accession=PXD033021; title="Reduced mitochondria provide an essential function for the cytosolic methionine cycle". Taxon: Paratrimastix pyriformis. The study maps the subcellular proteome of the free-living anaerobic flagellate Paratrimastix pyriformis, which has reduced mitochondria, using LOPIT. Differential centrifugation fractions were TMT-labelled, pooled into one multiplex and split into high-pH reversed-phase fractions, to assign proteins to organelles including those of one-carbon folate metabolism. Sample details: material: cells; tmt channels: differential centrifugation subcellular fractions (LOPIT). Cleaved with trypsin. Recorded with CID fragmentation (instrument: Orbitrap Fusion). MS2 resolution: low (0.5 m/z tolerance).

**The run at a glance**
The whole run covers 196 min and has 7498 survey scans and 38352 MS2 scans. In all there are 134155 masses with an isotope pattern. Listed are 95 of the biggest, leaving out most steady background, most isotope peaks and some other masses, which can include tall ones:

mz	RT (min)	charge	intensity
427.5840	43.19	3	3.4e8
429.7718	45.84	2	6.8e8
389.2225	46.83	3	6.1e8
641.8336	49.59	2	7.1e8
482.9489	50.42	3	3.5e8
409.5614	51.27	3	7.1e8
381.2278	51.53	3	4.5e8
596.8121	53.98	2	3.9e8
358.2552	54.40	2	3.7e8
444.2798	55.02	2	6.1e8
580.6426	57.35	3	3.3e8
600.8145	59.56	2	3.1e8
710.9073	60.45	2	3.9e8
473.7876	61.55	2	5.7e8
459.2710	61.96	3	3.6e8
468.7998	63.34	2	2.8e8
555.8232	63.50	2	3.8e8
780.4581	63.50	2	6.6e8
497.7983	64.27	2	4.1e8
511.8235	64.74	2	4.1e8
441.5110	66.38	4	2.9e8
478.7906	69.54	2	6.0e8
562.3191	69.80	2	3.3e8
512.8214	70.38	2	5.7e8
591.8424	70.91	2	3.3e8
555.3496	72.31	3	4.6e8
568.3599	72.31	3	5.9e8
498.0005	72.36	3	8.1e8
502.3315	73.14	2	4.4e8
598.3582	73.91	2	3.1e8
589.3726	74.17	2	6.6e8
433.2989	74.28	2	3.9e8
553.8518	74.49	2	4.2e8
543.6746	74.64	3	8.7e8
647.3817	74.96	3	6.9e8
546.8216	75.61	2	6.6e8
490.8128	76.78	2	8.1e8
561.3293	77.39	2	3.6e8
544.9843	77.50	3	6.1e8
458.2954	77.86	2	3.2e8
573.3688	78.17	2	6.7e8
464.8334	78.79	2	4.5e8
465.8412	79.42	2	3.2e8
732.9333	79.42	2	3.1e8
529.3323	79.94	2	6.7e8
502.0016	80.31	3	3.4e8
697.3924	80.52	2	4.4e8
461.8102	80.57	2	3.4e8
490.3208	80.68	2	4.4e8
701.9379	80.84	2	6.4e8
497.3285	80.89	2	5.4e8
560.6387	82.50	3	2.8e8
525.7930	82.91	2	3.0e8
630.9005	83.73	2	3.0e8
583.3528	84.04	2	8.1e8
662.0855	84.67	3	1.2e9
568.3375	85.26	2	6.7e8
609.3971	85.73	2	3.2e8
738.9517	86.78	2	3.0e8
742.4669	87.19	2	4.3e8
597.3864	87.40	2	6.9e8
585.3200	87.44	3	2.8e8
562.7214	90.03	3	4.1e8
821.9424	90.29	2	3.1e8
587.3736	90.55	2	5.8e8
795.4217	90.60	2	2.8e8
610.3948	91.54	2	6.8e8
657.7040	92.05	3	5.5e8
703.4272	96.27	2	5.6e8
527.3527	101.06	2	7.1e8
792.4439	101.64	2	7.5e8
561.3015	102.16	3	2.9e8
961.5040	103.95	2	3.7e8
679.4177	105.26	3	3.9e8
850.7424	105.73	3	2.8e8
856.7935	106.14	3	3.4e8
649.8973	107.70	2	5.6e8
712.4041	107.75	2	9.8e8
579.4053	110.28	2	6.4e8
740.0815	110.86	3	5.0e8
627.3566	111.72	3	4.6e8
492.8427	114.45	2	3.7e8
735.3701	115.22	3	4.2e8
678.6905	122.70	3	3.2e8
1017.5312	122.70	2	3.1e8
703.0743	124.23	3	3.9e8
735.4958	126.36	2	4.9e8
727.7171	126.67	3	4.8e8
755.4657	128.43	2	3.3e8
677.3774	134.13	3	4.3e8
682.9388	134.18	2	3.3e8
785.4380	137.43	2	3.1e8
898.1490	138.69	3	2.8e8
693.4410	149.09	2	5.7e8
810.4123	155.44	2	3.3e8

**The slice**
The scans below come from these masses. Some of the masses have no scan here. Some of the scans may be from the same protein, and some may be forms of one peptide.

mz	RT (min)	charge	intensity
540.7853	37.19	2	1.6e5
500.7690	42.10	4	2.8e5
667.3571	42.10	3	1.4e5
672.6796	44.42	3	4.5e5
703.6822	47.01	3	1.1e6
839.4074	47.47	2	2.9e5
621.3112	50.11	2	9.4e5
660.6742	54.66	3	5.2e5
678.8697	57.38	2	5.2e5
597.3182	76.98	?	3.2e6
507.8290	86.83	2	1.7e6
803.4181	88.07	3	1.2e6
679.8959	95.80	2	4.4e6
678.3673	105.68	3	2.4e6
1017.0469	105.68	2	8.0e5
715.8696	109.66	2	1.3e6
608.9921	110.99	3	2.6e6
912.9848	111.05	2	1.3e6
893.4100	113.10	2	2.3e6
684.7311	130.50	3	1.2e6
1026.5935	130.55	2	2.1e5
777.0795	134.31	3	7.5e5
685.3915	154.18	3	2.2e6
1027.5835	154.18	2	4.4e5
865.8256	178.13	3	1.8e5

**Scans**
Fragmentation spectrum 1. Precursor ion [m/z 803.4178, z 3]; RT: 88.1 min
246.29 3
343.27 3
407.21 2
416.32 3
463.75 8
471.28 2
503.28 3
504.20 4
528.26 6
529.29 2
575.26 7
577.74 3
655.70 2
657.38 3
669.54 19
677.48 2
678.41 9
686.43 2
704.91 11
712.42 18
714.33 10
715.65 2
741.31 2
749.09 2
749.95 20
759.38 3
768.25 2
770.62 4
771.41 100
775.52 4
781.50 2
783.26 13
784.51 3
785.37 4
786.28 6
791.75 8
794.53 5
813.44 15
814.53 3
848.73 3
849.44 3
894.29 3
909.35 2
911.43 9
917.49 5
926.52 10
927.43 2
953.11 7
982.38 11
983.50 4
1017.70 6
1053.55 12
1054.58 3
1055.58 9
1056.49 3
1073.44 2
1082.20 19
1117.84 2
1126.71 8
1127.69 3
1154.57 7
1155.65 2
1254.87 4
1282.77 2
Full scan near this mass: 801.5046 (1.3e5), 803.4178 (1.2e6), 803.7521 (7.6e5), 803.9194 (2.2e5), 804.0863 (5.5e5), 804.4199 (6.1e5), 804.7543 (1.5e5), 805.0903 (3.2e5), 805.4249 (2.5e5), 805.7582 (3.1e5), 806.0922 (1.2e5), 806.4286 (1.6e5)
Proposed sequence: (+229.16)-LQNEVLEAQTAAQAHAEEAR
Confidence: 0.99
Protein: Vacuolar protein 8 (PAPYR_2405, A0ABQ8UQA5)
Interpreted peaks: 1082.20 (b(18)++), 669.54 (b(10)-H2O++), 712.42 (y(6)+), 813.44 (b(5)+ or b(13)++), 783.26 (y(7)+), 1053.55 (y(10)+), 982.38 (y(9)+), 704.91 (b(11)-H2O++), 714.33 (b(4)+), 926.52 (b(6)+), 1055.58 (b(7)+), 678.41 (b(10)++), 911.43 (y(8)+), 463.75 (b(6)++), 1126.71 (b(8)+), 575.26 (y(5)+), 953.11 (b(16)++), 1154.57 (y(11)+), 1017.70 (b(17)++), 917.49 (b(15)++), 504.20 (y(4)+), 983.50 (y(9)+ isotope), 1054.58 (y(10)+ isotope), 577.74 (y(11)++), 343.27 (b(1)+), 1056.49 (b(7)+ isotope), 1127.69 (b(8)+ isotope), 246.29 (y(2)+), 927.43 (b(6)+ isotope), 1155.65 (y(11)+ isotope), 471.28 (b(2)+), 686.43 (a(4)+)

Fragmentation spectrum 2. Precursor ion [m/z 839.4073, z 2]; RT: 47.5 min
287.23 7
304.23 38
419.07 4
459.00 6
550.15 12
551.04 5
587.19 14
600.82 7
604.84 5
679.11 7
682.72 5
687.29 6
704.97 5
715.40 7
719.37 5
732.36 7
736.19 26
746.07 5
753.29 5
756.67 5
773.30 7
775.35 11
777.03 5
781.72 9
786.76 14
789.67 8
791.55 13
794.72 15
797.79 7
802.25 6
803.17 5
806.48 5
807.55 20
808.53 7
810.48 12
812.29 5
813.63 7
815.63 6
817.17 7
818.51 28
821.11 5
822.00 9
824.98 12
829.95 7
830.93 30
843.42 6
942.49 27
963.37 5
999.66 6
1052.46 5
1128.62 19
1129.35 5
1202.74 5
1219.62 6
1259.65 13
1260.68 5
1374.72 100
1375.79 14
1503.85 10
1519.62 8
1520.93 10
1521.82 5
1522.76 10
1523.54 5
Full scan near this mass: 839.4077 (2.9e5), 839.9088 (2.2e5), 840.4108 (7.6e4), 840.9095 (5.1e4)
Proposed sequence: (+229.16)-TQQQQVGEMDER
Confidence: 0.99
Protein: Vacuolar protein 8 (PAPYR_2405, A0ABQ8UQA5)
Interpreted peaks: 1374.72 (b(10)+), 304.23 (y(2)+), 818.51 (y(7)-NH3+), 942.49 (b(6)+), 736.19 (y(6)+), 1128.62 (b(8)+), 1375.79 (b(10)+ isotope), 587.19 (b(3)+), 1259.65 (b(9)+), 550.15 (y(4)+), 1503.85 (b(11)+), 715.40 (b(4)+), 679.11 (y(5)+), 287.23 (y(2)-NH3+), 687.29 (a(4)+), 1219.62 (y(10)+), 815.63 (a(5)+), 843.42 (b(5)+), 999.66 (b(7)+), 1260.68 (b(9)+ isotope), 719.37 (y(6)-NH3+), 551.04 (y(4)+ isotope), 963.37 (y(8)+), 419.07 (y(3)+)

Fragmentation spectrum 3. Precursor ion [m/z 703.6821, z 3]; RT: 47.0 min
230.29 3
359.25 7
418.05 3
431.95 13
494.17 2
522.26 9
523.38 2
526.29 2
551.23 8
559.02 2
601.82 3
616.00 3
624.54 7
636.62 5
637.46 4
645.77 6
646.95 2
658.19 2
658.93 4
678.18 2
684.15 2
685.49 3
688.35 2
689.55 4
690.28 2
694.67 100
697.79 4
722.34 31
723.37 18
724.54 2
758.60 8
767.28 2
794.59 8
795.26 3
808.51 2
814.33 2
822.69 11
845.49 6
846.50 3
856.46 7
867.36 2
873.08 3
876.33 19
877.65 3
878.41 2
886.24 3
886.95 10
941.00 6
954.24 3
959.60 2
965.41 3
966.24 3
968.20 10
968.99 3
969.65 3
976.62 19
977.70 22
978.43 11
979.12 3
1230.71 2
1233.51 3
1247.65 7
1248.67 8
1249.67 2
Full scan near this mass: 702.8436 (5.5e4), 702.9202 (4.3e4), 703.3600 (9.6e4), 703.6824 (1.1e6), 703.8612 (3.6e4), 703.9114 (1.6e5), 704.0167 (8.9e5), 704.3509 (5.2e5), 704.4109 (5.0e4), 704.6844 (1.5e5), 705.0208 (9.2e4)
Proposed sequence: (+229.16)-EYPSRPGGAGADQQQYR
Confidence: 0.99
Protein: Peptidyl-prolyl cis-trans isomerase CYP57 (PAPYR_8161, A0ABQ8UCT5)
Interpreted peaks: 694.67 (b(12)++), 722.34 (y(5)+), 876.33 (y(16)++), 723.37 (y(5)+ isotope), 431.95 (b(5)++), 822.69 (b(14)++), 968.20 (b(16)++), 522.26 (b(2)+), 794.59 (y(15)++), 758.60 (b(13)++), 624.54 (y(12)++), 359.25 (b(1)+), 1247.65 (y(12)+), 845.49 (b(5)-NH3+), 697.79 (prec-H2O+++), 965.41 (y(8)+), 846.50 (b(5)-NH3+ isotope), 523.38 (b(2)+ isotope)

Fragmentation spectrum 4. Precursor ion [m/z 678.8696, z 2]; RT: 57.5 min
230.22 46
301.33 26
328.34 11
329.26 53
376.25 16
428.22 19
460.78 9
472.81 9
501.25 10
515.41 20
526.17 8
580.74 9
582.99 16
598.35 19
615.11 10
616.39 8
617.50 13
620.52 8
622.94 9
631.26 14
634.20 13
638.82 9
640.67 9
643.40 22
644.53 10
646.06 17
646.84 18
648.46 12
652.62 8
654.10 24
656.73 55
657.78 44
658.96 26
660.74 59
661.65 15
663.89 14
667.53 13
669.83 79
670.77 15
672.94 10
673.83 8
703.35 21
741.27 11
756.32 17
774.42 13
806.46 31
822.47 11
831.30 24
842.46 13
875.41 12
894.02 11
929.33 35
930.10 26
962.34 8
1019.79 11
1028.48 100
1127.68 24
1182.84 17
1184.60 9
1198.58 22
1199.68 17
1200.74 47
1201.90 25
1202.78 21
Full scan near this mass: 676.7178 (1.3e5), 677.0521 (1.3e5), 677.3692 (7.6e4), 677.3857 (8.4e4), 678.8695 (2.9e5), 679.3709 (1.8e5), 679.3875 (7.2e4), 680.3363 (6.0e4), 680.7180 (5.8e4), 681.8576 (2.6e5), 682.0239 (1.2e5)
Proposed sequence: (+229.16)-VVSTSATSGYR
Confidence: 0.99
Protein: Uncharacterized protein (PAPYR_9223, A0ABQ8UCY8)
Interpreted peaks: 1028.48 (y(10)+), 669.83 (prec-H2O++), 329.26 (b(1)+), 929.33 (y(9)+), 703.35 (b(5)+), 515.41 (b(3)+), 428.22 (b(2)+), 598.35 (b(4)-H2O+), 756.32 (b(6)-H2O+), 774.42 (b(6)+), 842.46 (y(8)+), 875.41 (b(7)+), 741.27 (y(7)+), 962.34 (b(8)+), 616.39 (b(4)+)

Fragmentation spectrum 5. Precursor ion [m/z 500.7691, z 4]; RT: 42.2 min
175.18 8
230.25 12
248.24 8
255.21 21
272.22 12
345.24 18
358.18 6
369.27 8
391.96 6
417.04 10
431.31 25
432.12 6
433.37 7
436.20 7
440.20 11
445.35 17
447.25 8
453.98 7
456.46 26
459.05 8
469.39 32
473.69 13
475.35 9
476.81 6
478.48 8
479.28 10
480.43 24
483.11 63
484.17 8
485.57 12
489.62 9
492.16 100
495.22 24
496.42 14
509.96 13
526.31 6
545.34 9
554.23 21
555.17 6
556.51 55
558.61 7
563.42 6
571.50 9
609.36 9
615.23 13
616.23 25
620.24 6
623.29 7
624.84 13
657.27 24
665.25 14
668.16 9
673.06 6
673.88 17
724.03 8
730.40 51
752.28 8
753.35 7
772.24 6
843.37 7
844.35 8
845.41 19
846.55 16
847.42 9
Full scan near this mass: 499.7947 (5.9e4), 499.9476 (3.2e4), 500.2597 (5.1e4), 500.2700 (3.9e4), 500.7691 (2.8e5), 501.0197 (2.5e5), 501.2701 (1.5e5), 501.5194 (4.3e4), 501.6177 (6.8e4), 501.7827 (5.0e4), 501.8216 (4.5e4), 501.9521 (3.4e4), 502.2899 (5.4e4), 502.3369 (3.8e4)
Proposed sequence: (+229.16)-QFC(+57.02)SHEAK(+229.16)PPANR
Confidence: 0.98
Protein: Deoxynucleoside triphosphate triphosphohydrolase SAMHD1 (PAPYR_517, A0ABQ8UY94)
Interpreted peaks: 492.16 (y(7)++), 483.11 (b(8)+++), 556.51 (y(8)++), 456.46 (y(6)++), 554.23 (y(5)+), 445.35 (b(5)++), 665.25 (b(3)+), 509.96 (b(6)++), 624.84 (y(9)++), 272.22 (y(2)-NH3+), 545.34 (b(7)++), 752.28 (b(4)+), 724.03 (b(8)++), 175.18 (y(1)+), 555.17 (y(5)+ isotope), 358.18 (b(1)+)

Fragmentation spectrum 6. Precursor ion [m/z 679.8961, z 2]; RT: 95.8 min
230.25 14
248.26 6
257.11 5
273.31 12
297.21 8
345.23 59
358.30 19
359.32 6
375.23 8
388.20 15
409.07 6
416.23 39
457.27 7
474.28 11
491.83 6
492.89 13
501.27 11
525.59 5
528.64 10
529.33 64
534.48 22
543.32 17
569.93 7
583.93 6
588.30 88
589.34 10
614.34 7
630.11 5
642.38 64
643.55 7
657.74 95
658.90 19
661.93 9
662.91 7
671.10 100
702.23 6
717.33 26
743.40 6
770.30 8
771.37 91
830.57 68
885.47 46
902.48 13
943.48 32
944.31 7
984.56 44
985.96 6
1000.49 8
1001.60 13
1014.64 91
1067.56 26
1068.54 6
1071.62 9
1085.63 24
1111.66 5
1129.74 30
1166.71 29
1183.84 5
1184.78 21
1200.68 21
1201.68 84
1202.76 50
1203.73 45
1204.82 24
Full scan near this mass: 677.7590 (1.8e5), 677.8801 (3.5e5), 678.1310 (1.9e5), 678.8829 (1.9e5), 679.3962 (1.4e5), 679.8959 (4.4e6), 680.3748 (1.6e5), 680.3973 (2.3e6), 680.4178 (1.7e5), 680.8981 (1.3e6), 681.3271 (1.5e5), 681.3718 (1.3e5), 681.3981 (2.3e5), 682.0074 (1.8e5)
Proposed sequence: (+229.16)-QVAELTEALR
Confidence: 0.90
Protein: Vacuolar protein 8 (PAPYR_2405, A0ABQ8UQA5)
Interpreted peaks: 671.10 (prec-H2O++), 416.23 (y(7)++), 1166.71 (b(9)-H2O+), 1184.78 (b(9)+), 358.30 (b(1)+), 1001.60 (y(9)+), 902.48 (y(8)+), 501.27 (y(9)++), 1071.62 (b(8)+), 770.30 (b(5)+), 1000.49 (b(7)+), 457.27 (b(2)+), 702.23 (y(6)+)

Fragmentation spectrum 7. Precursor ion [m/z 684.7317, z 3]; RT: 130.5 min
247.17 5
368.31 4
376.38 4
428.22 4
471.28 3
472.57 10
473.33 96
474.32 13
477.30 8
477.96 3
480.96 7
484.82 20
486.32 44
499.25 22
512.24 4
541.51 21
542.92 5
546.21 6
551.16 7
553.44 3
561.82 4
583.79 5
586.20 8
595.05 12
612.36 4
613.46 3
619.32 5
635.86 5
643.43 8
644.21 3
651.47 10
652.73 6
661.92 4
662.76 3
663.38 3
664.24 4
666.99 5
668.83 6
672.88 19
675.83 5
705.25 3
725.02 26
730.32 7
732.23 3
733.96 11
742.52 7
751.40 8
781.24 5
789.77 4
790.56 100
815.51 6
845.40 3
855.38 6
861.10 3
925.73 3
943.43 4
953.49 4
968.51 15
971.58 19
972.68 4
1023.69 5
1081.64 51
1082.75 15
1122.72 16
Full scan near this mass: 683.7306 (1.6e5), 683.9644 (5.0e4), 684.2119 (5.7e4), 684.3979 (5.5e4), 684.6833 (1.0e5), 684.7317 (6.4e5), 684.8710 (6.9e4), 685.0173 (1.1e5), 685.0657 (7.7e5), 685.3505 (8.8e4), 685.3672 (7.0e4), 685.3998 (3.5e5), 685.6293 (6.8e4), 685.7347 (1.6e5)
Proposed sequence: (+229.16)-YAYEVLLPSGSGLPK(+229.16)
Confidence: 0.99
Protein: Deoxynucleoside triphosphate triphosphohydrolase SAMHD1 (PAPYR_517, A0ABQ8UY94)
Interpreted peaks: 790.56 (b(13)++), 473.33 (y(2)+), 1081.64 (b(7)+), 486.32 (y(8)++), 725.02 (b(12)-H2O++), 541.51 (b(7)++), 484.82 (b(6)++), 971.58 (y(8)+), 968.51 (b(6)+), 1082.75 (b(7)+ isotope), 474.32 (y(2)+ isotope), 733.96 (b(12)++), 643.43 (y(4)+), 855.38 (b(5)+), 542.92 (y(9)++), 972.68 (y(8)+ isotope), 661.92 (b(10)++), 376.38 (y(1)+)

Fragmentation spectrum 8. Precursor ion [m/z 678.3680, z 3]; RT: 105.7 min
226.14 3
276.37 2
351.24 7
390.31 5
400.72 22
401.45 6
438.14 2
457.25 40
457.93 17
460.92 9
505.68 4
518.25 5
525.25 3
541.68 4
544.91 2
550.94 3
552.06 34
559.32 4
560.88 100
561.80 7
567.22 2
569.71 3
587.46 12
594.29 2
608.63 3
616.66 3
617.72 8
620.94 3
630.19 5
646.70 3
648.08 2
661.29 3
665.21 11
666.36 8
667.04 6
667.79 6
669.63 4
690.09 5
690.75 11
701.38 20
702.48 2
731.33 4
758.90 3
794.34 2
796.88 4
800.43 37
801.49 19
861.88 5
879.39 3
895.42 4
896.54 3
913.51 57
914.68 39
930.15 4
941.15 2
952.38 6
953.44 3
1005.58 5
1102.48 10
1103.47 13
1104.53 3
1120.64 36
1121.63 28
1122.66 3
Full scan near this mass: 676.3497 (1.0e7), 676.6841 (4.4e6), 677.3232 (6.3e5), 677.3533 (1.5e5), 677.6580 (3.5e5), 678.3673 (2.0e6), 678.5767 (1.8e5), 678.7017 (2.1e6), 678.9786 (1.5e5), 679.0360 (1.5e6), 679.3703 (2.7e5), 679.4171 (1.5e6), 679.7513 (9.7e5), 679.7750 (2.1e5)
Proposed sequence: (+229.16)-ETVAAVIPAGTEFQNTR
Confidence: 0.99
Protein: Dynein molecular motor protein light chain 1 (PAPYR_10606, A0ABQ8U5J6)
Interpreted peaks: 560.88 (y(10)++), 913.51 (b(7)+), 457.25 (b(7)++), 914.68 (b(7)+ isotope), 800.43 (b(6)+), 1120.64 (y(10)+ or b(10)-H2O+), 400.72 (b(6)++), 701.38 (b(5)+), 801.49 (b(6)+ isotope), 1103.47 (y(10)-NH3+), 665.21 (y(5)+), 1102.48 (y(10)-H2O+), 617.72 (y(11)++), 952.38 (y(8)+), 667.04 (y(12)++), 390.31 (y(3)+), 518.25 (y(4)+), 895.42 (y(7)+), 930.15 (b(16)++), 559.32 (b(3)+), 1104.53 (y(10)-NH3+ isotope), 953.44 (y(8)+ isotope), 879.39 (b(15)++), 794.34 (y(6)+)

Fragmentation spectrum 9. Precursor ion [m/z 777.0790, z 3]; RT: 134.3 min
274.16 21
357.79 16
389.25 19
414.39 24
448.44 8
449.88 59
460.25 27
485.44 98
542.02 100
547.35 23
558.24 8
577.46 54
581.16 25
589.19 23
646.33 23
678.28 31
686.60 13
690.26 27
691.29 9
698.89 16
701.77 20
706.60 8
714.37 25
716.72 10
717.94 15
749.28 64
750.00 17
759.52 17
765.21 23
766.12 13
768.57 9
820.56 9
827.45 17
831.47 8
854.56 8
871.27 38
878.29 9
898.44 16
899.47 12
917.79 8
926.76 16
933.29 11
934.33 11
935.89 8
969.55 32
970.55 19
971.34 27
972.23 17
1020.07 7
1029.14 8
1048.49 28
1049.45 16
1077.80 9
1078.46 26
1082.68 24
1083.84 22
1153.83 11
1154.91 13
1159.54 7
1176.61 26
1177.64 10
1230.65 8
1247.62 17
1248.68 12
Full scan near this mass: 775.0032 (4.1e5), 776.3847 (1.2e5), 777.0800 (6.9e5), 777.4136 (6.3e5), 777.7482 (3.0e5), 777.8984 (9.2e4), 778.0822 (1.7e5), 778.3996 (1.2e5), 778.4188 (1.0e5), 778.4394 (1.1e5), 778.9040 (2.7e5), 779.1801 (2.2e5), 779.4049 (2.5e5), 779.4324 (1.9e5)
Proposed sequence: (+229.16)-AATQLLAALAQDDQTEADVR
Confidence: 0.99
Protein: Vacuolar protein 8 (PAPYR_2405, A0ABQ8UQA5)
Interpreted peaks: 542.02 (b(9)++), 485.44 (b(8)++), 449.88 (b(7)++), 577.46 (b(10)++), 871.27 (b(15)++), 969.55 (b(8)+), 1048.49 (y(9)+), 460.25 (y(4)+), 690.26 (y(6)+), 1176.61 (y(10)+), 714.37 (b(5)+), 1082.68 (b(9)+), 589.19 (y(5)+ or y(10)++), 274.16 (y(2)+), 970.55 (b(8)+ isotope), 389.25 (y(3)+), 1247.62 (y(11)+), 827.45 (b(6)+), 698.89 (b(12)++), 1049.45 (y(9)+ isotope), 898.44 (b(7)+), 1248.68 (y(11)+ isotope), 899.47 (b(7)+ isotope), 1153.83 (b(10)+), 933.29 (y(8)+), 1177.64 (y(10)+ isotope), 691.29 (y(6)+ isotope), 820.56 (b(14)++), 935.89 (b(16)++), 1159.54 (y(10)-NH3+)

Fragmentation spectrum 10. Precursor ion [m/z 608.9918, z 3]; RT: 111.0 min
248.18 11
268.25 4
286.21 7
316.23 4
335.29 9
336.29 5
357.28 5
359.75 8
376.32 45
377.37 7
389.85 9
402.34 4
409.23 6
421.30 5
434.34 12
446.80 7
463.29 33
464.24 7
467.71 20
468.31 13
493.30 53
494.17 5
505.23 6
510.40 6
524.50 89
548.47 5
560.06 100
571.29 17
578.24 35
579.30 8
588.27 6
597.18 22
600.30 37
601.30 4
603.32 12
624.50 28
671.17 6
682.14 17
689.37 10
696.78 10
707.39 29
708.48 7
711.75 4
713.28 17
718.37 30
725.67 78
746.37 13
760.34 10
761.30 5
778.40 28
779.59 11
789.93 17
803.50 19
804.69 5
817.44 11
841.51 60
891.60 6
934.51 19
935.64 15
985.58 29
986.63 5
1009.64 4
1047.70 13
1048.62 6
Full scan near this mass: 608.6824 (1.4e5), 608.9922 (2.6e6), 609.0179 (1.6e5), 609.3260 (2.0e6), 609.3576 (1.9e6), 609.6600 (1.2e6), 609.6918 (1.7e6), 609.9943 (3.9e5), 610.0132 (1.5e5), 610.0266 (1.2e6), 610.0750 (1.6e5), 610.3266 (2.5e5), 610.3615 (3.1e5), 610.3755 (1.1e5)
Proposed sequence: (+229.16)-MGGLSQMIAEDSK(+229.16)
Confidence: 0.99
Protein: Uncharacterized protein (PAPYR_8117, A0ABQ8UGT9)
Interpreted peaks: 560.06 (b(9)++), 524.50 (b(8)++), 725.67 (b(12)++), 376.32 (y(1)+), 578.24 (y(3)+), 463.29 (y(2)+), 707.39 (y(4)+), 624.50 (b(10)++), 778.40 (y(5)+), 467.71 (b(7)++), 934.51 (b(7)+), 803.50 (b(6)+), 682.14 (b(11)++), 1047.70 (b(8)+), 603.32 (prec-H2O+++), 779.59 (y(5)+ isotope), 760.34 (y(5)-H2O+), 689.37 (y(4)-H2O+), 389.85 (y(5)++), 579.30 (y(3)+ isotope), 464.24 (y(2)+ isotope), 377.37 (y(1)+ isotope), 708.48 (y(4)+ isotope), 588.27 (b(4)+), 891.60 (y(6)+), 1048.62 (b(8)+ isotope), 804.69 (b(6)+ isotope), 761.30 (y(5)-H2O+ isotope), 402.34 (b(6)++)

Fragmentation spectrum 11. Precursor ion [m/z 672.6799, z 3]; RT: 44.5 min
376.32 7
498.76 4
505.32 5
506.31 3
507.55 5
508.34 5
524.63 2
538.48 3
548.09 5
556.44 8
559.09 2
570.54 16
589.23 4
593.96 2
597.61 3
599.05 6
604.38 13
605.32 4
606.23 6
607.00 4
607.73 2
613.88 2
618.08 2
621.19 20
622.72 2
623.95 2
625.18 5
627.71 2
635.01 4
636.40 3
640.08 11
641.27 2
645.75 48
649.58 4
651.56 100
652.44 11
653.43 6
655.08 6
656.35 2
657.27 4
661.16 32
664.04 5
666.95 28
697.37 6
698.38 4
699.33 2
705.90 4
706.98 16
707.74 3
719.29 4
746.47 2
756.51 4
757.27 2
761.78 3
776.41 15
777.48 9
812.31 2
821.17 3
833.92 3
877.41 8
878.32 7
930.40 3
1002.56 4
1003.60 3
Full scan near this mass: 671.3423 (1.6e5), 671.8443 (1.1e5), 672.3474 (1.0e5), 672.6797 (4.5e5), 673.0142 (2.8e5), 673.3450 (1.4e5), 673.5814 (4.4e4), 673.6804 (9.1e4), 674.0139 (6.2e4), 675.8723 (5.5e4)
Proposed sequence: (+229.16)-SM(+15.99)AAPAGGNHTGDVEK(+229.16)
Confidence: 0.99
Protein: Uncharacterized protein (PAPYR_8117, A0ABQ8UGT9)
Interpreted peaks: 666.95 (prec-H2O+++), 621.19 (b(11)++), 570.54 (b(10)++), 706.98 (b(13)++), 776.41 (y(5)+), 604.38 (y(3)+), 777.48 (y(5)+ isotope), 877.41 (y(6)+), 376.32 (y(1)+), 606.23 (b(4)+), 505.32 (y(2)+), 1002.56 (b(9)+), 705.90 (y(12)++), 605.32 (y(3)+ isotope)

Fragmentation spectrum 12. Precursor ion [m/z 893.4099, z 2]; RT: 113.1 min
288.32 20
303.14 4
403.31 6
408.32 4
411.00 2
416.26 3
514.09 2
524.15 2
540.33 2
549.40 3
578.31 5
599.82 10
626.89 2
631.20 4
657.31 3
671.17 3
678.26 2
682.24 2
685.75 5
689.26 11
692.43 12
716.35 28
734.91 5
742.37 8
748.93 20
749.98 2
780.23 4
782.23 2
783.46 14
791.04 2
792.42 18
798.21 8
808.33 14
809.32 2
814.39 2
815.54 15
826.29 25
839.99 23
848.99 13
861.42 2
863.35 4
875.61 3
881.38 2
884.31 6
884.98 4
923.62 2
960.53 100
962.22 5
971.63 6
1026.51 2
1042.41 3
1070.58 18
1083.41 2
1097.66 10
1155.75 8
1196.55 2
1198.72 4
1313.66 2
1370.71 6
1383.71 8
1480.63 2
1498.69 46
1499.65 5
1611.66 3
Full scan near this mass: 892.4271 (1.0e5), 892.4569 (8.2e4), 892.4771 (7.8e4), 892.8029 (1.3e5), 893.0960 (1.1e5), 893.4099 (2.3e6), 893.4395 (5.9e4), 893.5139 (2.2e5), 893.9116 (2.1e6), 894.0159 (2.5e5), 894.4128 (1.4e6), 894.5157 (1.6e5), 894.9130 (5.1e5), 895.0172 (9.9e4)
Proposed sequence: (+42.01)-MEIGDTHPFPTDDIR
Confidence: 0.99
Protein: Dynein molecular motor protein light chain 1 (PAPYR_10606, A0ABQ8U5J6)
Interpreted peaks: 960.53 (y(8)+), 1498.69 (b(13)+), 716.35 (y(6)+), 826.29 (b(7)+), 288.32 (y(2)+), 1070.58 (b(9)+), 808.33 (b(7)-H2O+), 692.43 (b(12)++), 689.26 (b(6)+), 1097.66 (y(9)+), 599.82 (y(10)++), 798.21 (y(14)-H2O++), 1383.71 (b(12)+), 742.37 (y(13)++), 1370.71 (y(12)+), 403.31 (y(3)+), 1499.65 (b(13)+ isotope), 1198.72 (y(10)+), 303.14 (b(2)+), 863.35 (y(7)+), 549.40 (y(9)++), 657.31 (y(11)++), 416.26 (b(3)+), 1611.66 (b(14)+), 1480.63 (b(13)-H2O+), 923.62 (b(8)+), 540.33 (y(9)-H2O++), 809.32 (b(7)-H2O+ isotope), 1313.66 (y(11)+)

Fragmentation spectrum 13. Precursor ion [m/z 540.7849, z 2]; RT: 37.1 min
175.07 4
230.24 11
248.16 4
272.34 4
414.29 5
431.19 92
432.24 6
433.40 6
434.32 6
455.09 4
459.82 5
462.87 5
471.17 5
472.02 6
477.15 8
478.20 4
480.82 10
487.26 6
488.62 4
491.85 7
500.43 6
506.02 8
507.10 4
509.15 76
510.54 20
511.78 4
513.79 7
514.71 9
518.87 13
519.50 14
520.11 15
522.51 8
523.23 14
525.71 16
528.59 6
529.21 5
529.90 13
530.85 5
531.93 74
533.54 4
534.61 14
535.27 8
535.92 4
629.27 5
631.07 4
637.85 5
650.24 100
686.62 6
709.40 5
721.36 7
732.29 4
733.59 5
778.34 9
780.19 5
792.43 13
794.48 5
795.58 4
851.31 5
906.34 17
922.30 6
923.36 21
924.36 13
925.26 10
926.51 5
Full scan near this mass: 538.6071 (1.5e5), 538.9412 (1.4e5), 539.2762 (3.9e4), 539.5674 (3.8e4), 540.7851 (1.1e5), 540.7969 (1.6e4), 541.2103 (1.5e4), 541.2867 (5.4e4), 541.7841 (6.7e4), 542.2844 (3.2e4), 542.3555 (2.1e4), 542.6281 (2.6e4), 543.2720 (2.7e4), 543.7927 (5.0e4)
Proposed sequence: (+229.16)-AAYDAGQR
Confidence: 0.90
Protein: Pyridoxal phosphate homeostasis protein (PAPYR_2488, A0ABQ8URF6)
Interpreted peaks: 650.24 (b(4)+), 431.19 (y(4)+), 531.93 (prec-H2O++), 906.34 (b(7)+), 778.34 (b(6)+), 535.27 (b(3)+), 721.36 (b(5)+), 432.24 (y(4)+ isotope), 529.21 (y(5)-NH3+), 709.40 (y(6)+), 175.07 (y(1)+)

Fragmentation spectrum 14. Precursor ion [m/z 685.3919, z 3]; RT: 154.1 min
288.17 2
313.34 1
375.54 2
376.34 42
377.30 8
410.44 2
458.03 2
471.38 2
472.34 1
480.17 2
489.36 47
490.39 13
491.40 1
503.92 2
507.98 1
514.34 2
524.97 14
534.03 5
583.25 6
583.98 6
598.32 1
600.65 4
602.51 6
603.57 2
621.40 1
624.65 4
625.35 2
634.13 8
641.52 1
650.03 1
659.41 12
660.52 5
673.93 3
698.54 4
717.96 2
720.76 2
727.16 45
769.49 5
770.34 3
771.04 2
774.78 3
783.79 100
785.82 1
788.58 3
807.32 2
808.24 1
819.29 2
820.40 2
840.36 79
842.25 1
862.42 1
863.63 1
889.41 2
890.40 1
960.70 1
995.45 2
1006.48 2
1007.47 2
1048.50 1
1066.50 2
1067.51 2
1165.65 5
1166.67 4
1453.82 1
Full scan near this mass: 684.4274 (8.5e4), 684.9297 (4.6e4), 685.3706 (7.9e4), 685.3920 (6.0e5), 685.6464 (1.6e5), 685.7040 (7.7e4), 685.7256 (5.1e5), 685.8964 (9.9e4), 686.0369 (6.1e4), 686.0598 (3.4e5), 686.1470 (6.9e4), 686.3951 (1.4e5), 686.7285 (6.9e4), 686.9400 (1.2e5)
Proposed sequence: (+229.16)-LDYWSTAVTEGILK(+229.16)
Confidence: 0.99
Protein: Dynein molecular motor protein light chain 1 (PAPYR_10606, A0ABQ8U5J6)
Interpreted peaks: 783.79 (b(12)++), 840.36 (b(13)++), 489.36 (y(2)+), 727.16 (b(11)++), 376.34 (y(1)+), 524.97 (b(7)-H2O++), 490.39 (y(2)+ isotope), 659.41 (y(4)+), 634.13 (b(9)++), 377.30 (y(1)+ isotope), 602.51 (y(3)+), 660.52 (y(4)+ isotope), 1165.65 (b(8)+), 534.03 (b(7)++), 1166.67 (b(8)+ isotope), 698.54 (b(10)++), 624.65 (y(10)++), 788.58 (y(5)+), 471.38 (y(2)-H2O+), 1066.50 (b(7)+), 603.57 (y(3)+ isotope), 1067.51 (b(7)+ isotope), 621.40 (b(3)+)

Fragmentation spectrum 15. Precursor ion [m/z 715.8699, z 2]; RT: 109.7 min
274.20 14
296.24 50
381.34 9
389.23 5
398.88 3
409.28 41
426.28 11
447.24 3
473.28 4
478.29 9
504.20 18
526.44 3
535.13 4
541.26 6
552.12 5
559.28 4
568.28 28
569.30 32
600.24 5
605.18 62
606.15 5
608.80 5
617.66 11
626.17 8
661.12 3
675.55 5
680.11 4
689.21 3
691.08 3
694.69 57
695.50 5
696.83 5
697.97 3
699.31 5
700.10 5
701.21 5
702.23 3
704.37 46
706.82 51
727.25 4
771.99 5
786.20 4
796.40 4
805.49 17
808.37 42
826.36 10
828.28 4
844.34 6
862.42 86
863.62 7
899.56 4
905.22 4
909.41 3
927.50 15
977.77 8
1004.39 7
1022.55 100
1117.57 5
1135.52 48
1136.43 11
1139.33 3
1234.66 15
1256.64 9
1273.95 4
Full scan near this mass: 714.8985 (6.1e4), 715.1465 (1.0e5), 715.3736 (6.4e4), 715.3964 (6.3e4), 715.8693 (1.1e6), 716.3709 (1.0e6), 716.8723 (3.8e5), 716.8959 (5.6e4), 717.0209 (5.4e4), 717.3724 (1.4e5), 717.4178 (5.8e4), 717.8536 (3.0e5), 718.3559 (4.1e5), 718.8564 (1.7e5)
Proposed sequence: no peptide assigned

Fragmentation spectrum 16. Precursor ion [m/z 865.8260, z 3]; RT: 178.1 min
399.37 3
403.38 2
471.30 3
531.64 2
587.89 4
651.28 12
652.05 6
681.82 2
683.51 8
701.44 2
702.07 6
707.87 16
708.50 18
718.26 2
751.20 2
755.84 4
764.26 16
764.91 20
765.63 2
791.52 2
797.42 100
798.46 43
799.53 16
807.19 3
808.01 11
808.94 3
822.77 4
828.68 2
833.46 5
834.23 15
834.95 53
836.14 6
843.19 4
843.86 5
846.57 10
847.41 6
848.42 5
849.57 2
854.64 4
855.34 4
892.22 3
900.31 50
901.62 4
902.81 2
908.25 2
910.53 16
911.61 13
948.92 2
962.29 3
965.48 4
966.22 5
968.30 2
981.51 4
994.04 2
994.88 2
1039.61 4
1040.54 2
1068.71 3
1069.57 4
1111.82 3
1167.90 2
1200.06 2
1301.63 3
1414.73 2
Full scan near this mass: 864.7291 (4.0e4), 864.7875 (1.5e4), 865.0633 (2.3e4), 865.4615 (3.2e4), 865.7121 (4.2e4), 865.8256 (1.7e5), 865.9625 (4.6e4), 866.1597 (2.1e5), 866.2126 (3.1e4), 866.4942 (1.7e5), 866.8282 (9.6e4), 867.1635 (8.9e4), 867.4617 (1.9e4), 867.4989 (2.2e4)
Proposed sequence: (+229.16)-LQVIYPDADGLLSALPPDLLSR
Confidence: 0.90
Protein: Deoxynucleoside triphosphate triphosphohydrolase SAMHD1 (PAPYR_517, A0ABQ8UY94)
Interpreted peaks: 797.42 (y(7)+), 834.95 (b(14)-H2O++), 900.31 (b(15)++), 798.46 (y(7)+ isotope), 764.91 (b(12)++), 910.53 (y(8)+), 707.87 (b(11)++), 651.28 (b(10)++), 808.01 (b(13)++), 846.57 (b(5)+), 683.51 (b(4)+), 847.41 (b(5)+ isotope), 981.51 (y(9)+), 399.37 (y(7)++), 1068.71 (y(10)+), 1301.63 (b(10)+), 1414.73 (b(11)+)

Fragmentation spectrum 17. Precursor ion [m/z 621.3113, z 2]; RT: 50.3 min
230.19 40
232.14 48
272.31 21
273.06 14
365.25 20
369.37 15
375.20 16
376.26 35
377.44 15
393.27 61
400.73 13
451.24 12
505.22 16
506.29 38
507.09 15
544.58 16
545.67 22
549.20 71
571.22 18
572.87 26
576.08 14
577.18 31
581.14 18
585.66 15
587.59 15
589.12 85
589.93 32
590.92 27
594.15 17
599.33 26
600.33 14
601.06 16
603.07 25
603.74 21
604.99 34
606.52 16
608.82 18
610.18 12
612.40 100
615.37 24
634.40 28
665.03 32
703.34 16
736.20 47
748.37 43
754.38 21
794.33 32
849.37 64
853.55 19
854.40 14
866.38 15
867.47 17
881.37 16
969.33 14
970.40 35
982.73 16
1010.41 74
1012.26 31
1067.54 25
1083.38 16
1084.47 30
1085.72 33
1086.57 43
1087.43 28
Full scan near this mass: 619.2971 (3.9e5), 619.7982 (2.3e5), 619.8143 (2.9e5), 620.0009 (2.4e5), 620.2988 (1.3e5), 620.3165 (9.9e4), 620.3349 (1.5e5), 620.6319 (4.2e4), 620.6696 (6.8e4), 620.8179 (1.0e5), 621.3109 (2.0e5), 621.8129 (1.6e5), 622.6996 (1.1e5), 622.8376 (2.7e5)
Proposed sequence: (+229.16)-YIAGC(+57.02)SEGR
Confidence: 0.99
Protein: Deoxynucleoside triphosphate triphosphohydrolase SAMHD1 (PAPYR_517, A0ABQ8UY94)
Interpreted peaks: 612.40 (prec-H2O++), 1010.41 (b(7)+), 549.20 (a(3)+), 849.37 (y(8)+), 393.27 (b(1)+), 232.14 (y(2)+), 736.20 (y(7)+), 506.29 (b(2)+), 794.33 (b(5)+), 665.03 (y(6)+), 577.18 (b(3)+), 634.40 (b(4)+), 1067.54 (b(8)+), 365.25 (a(1)+), 881.37 (b(6)+), 507.09 (b(2)+ isotope)

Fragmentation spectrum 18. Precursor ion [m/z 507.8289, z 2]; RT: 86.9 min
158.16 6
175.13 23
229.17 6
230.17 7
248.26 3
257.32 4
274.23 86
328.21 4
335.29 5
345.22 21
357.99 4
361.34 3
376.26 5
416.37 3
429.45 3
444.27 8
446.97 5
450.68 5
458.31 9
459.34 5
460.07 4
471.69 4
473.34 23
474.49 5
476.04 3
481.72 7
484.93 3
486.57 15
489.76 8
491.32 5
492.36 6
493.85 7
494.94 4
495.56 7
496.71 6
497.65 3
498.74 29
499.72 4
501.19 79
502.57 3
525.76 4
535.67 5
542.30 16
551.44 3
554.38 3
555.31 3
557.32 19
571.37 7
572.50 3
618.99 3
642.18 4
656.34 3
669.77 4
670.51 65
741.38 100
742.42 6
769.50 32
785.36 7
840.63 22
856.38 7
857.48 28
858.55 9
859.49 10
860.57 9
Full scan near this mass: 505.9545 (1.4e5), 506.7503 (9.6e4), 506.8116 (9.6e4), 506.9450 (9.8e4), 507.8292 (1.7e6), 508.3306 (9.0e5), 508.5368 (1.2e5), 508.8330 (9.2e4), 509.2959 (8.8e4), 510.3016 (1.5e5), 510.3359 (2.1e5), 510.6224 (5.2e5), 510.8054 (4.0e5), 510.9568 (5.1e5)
Proposed sequence: (+229.16)-DVLLVAR
Confidence: 0.98
Protein: Vacuolar protein 8 (PAPYR_2405, A0ABQ8UQA5)
Interpreted peaks: 670.51 (y(6)+), 769.50 (b(5)+), 498.74 (prec-H2O++), 175.13 (y(1)+), 840.63 (b(6)+), 345.22 (b(1)+ or y(3)+), 557.32 (b(3)+), 458.31 (y(4)+), 444.27 (b(2)+), 571.37 (y(5)+), 158.16 (y(1)-NH3+), 229.17 (y(2)-NH3+), 328.21 (y(3)-NH3+), 572.50 (y(5)+ isotope), 416.37 (a(2)+), 554.38 (y(5)-NH3+)

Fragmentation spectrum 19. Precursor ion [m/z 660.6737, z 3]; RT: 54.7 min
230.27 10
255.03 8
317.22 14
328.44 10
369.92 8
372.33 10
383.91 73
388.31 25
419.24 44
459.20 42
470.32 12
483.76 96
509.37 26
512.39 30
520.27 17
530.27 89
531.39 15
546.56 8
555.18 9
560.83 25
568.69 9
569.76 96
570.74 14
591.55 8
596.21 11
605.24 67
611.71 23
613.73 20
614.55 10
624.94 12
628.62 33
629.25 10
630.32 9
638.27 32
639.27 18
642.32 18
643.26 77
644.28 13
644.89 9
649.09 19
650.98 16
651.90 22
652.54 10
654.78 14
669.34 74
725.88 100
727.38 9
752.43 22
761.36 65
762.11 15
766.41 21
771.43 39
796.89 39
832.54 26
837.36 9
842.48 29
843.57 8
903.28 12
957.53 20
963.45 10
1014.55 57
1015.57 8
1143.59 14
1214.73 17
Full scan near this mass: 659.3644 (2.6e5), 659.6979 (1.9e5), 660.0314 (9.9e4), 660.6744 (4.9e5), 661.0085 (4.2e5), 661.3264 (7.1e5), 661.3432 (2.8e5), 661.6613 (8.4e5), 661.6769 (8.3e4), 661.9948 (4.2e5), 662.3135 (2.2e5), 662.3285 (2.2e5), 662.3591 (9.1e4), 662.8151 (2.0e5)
Proposed sequence: (+229.16)-AAHEQAEGDAQLAAAAAR
Confidence: 0.99
Protein: Vacuolar protein 8 (PAPYR_2405, A0ABQ8UQA5)
Interpreted peaks: 725.88 (b(12)++), 483.76 (b(7)++), 569.76 (b(9)++), 530.27 (y(6)+), 643.26 (y(7)+), 669.34 (b(11)++), 383.91 (b(5)++), 605.24 (b(10)++), 761.36 (b(13)++), 1014.55 (y(11)+), 419.24 (b(6)++), 459.20 (y(5)+), 796.89 (b(14)++), 771.43 (y(8)+), 638.27 (b(4)+), 512.39 (b(8)++), 842.48 (y(9)+), 832.54 (b(15)++), 509.37 (b(3)+), 388.31 (y(4)+), 560.83 (b(9)-H2O++ or y(17)+++), 752.43 (b(13)-H2O++), 766.41 (b(5)+), 957.53 (y(10)+), 1214.73 (y(13)+), 531.39 (y(6)+ isotope), 654.78 (prec-H2O+++), 1143.59 (y(12)+), 317.22 (y(3)+), 644.28 (y(7)+ isotope), 230.27 (y(5)++), 372.33 (b(2)+), 837.36 (b(6)+), 727.38 (y(15)-H2O++), 1015.57 (y(11)+ isotope), 843.57 (y(9)+ isotope)

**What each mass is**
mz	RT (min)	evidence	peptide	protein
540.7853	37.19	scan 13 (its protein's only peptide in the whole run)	(+229.16)-AAYDAGQR	Pyridoxal phosphate homeostasis protein (A0ABQ8URF6) (rests on one peptide)
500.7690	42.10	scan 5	(+229.16)-QFC(+57.02)SHEAK(+229.16)PPANR	Deoxynucleoside triphosphate triphosphohydrolase SAMHD1 (A0ABQ8UY94)
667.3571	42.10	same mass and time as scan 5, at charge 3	(+229.16)-QFC(+57.02)SHEAK(+229.16)PPANR	Deoxynucleoside triphosphate triphosphohydrolase SAMHD1 (A0ABQ8UY94)
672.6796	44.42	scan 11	(+229.16)-SM(+15.99)AAPAGGNHTGDVEK(+229.16)	Uncharacterized protein (A0ABQ8UGT9)
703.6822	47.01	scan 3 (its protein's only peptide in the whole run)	(+229.16)-EYPSRPGGAGADQQQYR	Peptidyl-prolyl cis-trans isomerase CYP57 (A0ABQ8UCT5) (rests on one peptide)
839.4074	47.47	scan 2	(+229.16)-TQQQQVGEMDER	Vacuolar protein 8 (A0ABQ8UQA5)
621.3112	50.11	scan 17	(+229.16)-YIAGC(+57.02)SEGR	Deoxynucleoside triphosphate triphosphohydrolase SAMHD1 (A0ABQ8UY94)
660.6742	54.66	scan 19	(+229.16)-AAHEQAEGDAQLAAAAAR	Vacuolar protein 8 (A0ABQ8UQA5)
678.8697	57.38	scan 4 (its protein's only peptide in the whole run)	(+229.16)-VVSTSATSGYR	Uncharacterized protein (A0ABQ8UCY8) (rests on one peptide)
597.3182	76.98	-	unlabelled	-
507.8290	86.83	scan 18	(+229.16)-DVLLVAR	Vacuolar protein 8 (A0ABQ8UQA5)
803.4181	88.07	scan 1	(+229.16)-LQNEVLEAQTAAQAHAEEAR	Vacuolar protein 8 (A0ABQ8UQA5)
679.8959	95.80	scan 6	(+229.16)-QVAELTEALR	Vacuolar protein 8 (A0ABQ8UQA5)
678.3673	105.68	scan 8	(+229.16)-ETVAAVIPAGTEFQNTR	Dynein molecular motor protein light chain 1 (A0ABQ8U5J6)
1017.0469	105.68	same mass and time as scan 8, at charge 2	(+229.16)-ETVAAVIPAGTEFQNTR	Dynein molecular motor protein light chain 1 (A0ABQ8U5J6)
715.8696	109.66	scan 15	unlabelled	-
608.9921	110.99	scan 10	(+229.16)-MGGLSQMIAEDSK(+229.16)	Uncharacterized protein (A0ABQ8UGT9)
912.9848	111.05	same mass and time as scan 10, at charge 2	(+229.16)-MGGLSQMIAEDSK(+229.16)	Uncharacterized protein (A0ABQ8UGT9)
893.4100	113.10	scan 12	(+42.01)-MEIGDTHPFPTDDIR	Dynein molecular motor protein light chain 1 (A0ABQ8U5J6)
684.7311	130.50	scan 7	(+229.16)-YAYEVLLPSGSGLPK(+229.16)	Deoxynucleoside triphosphate triphosphohydrolase SAMHD1 (A0ABQ8UY94)
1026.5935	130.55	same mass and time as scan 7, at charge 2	(+229.16)-YAYEVLLPSGSGLPK(+229.16)	Deoxynucleoside triphosphate triphosphohydrolase SAMHD1 (A0ABQ8UY94)
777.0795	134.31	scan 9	(+229.16)-AATQLLAALAQDDQTEADVR	Vacuolar protein 8 (A0ABQ8UQA5)
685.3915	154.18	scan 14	(+229.16)-LDYWSTAVTEGILK(+229.16)	Dynein molecular motor protein light chain 1 (A0ABQ8U5J6)
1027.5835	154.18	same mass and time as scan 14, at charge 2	(+229.16)-LDYWSTAVTEGILK(+229.16)	Dynein molecular motor protein light chain 1 (A0ABQ8U5J6)
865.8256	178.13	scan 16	(+229.16)-LQVIYPDADGLLSALPPDLLSR	Deoxynucleoside triphosphate triphosphohydrolase SAMHD1 (A0ABQ8UY94)

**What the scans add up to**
- Scans 1, 2, 6, 9, 18 and 19: 6 peptides of Vacuolar protein 8 (PAPYR_2405, A0ABQ8UQA5). These scans cover residues 1151-1168, 2213-2222, 2583-2594, 2717-2736, 3039-3058 and 4373-4379 of its 4394 residues.
- Scans 5, 7, 16 and 17: 4 peptides of Deoxynucleoside triphosphate triphosphohydrolase SAMHD1 (PAPYR_517, A0ABQ8UY94). These scans cover residues 378-392, 400-408, 885-897 and 1006-1027 of its 1389 residues.
- Scans 8, 12 and 14: 3 peptides of Dynein molecular motor protein light chain 1 (PAPYR_10606, A0ABQ8U5J6). These scans cover residues 1-15 and 20-50 of its 113 residues.
- Scans 10 and 11: 2 peptides of Uncharacterized protein (PAPYR_8117, A0ABQ8UGT9). These scans cover residues 316-331 and 523-535 of its 574 residues.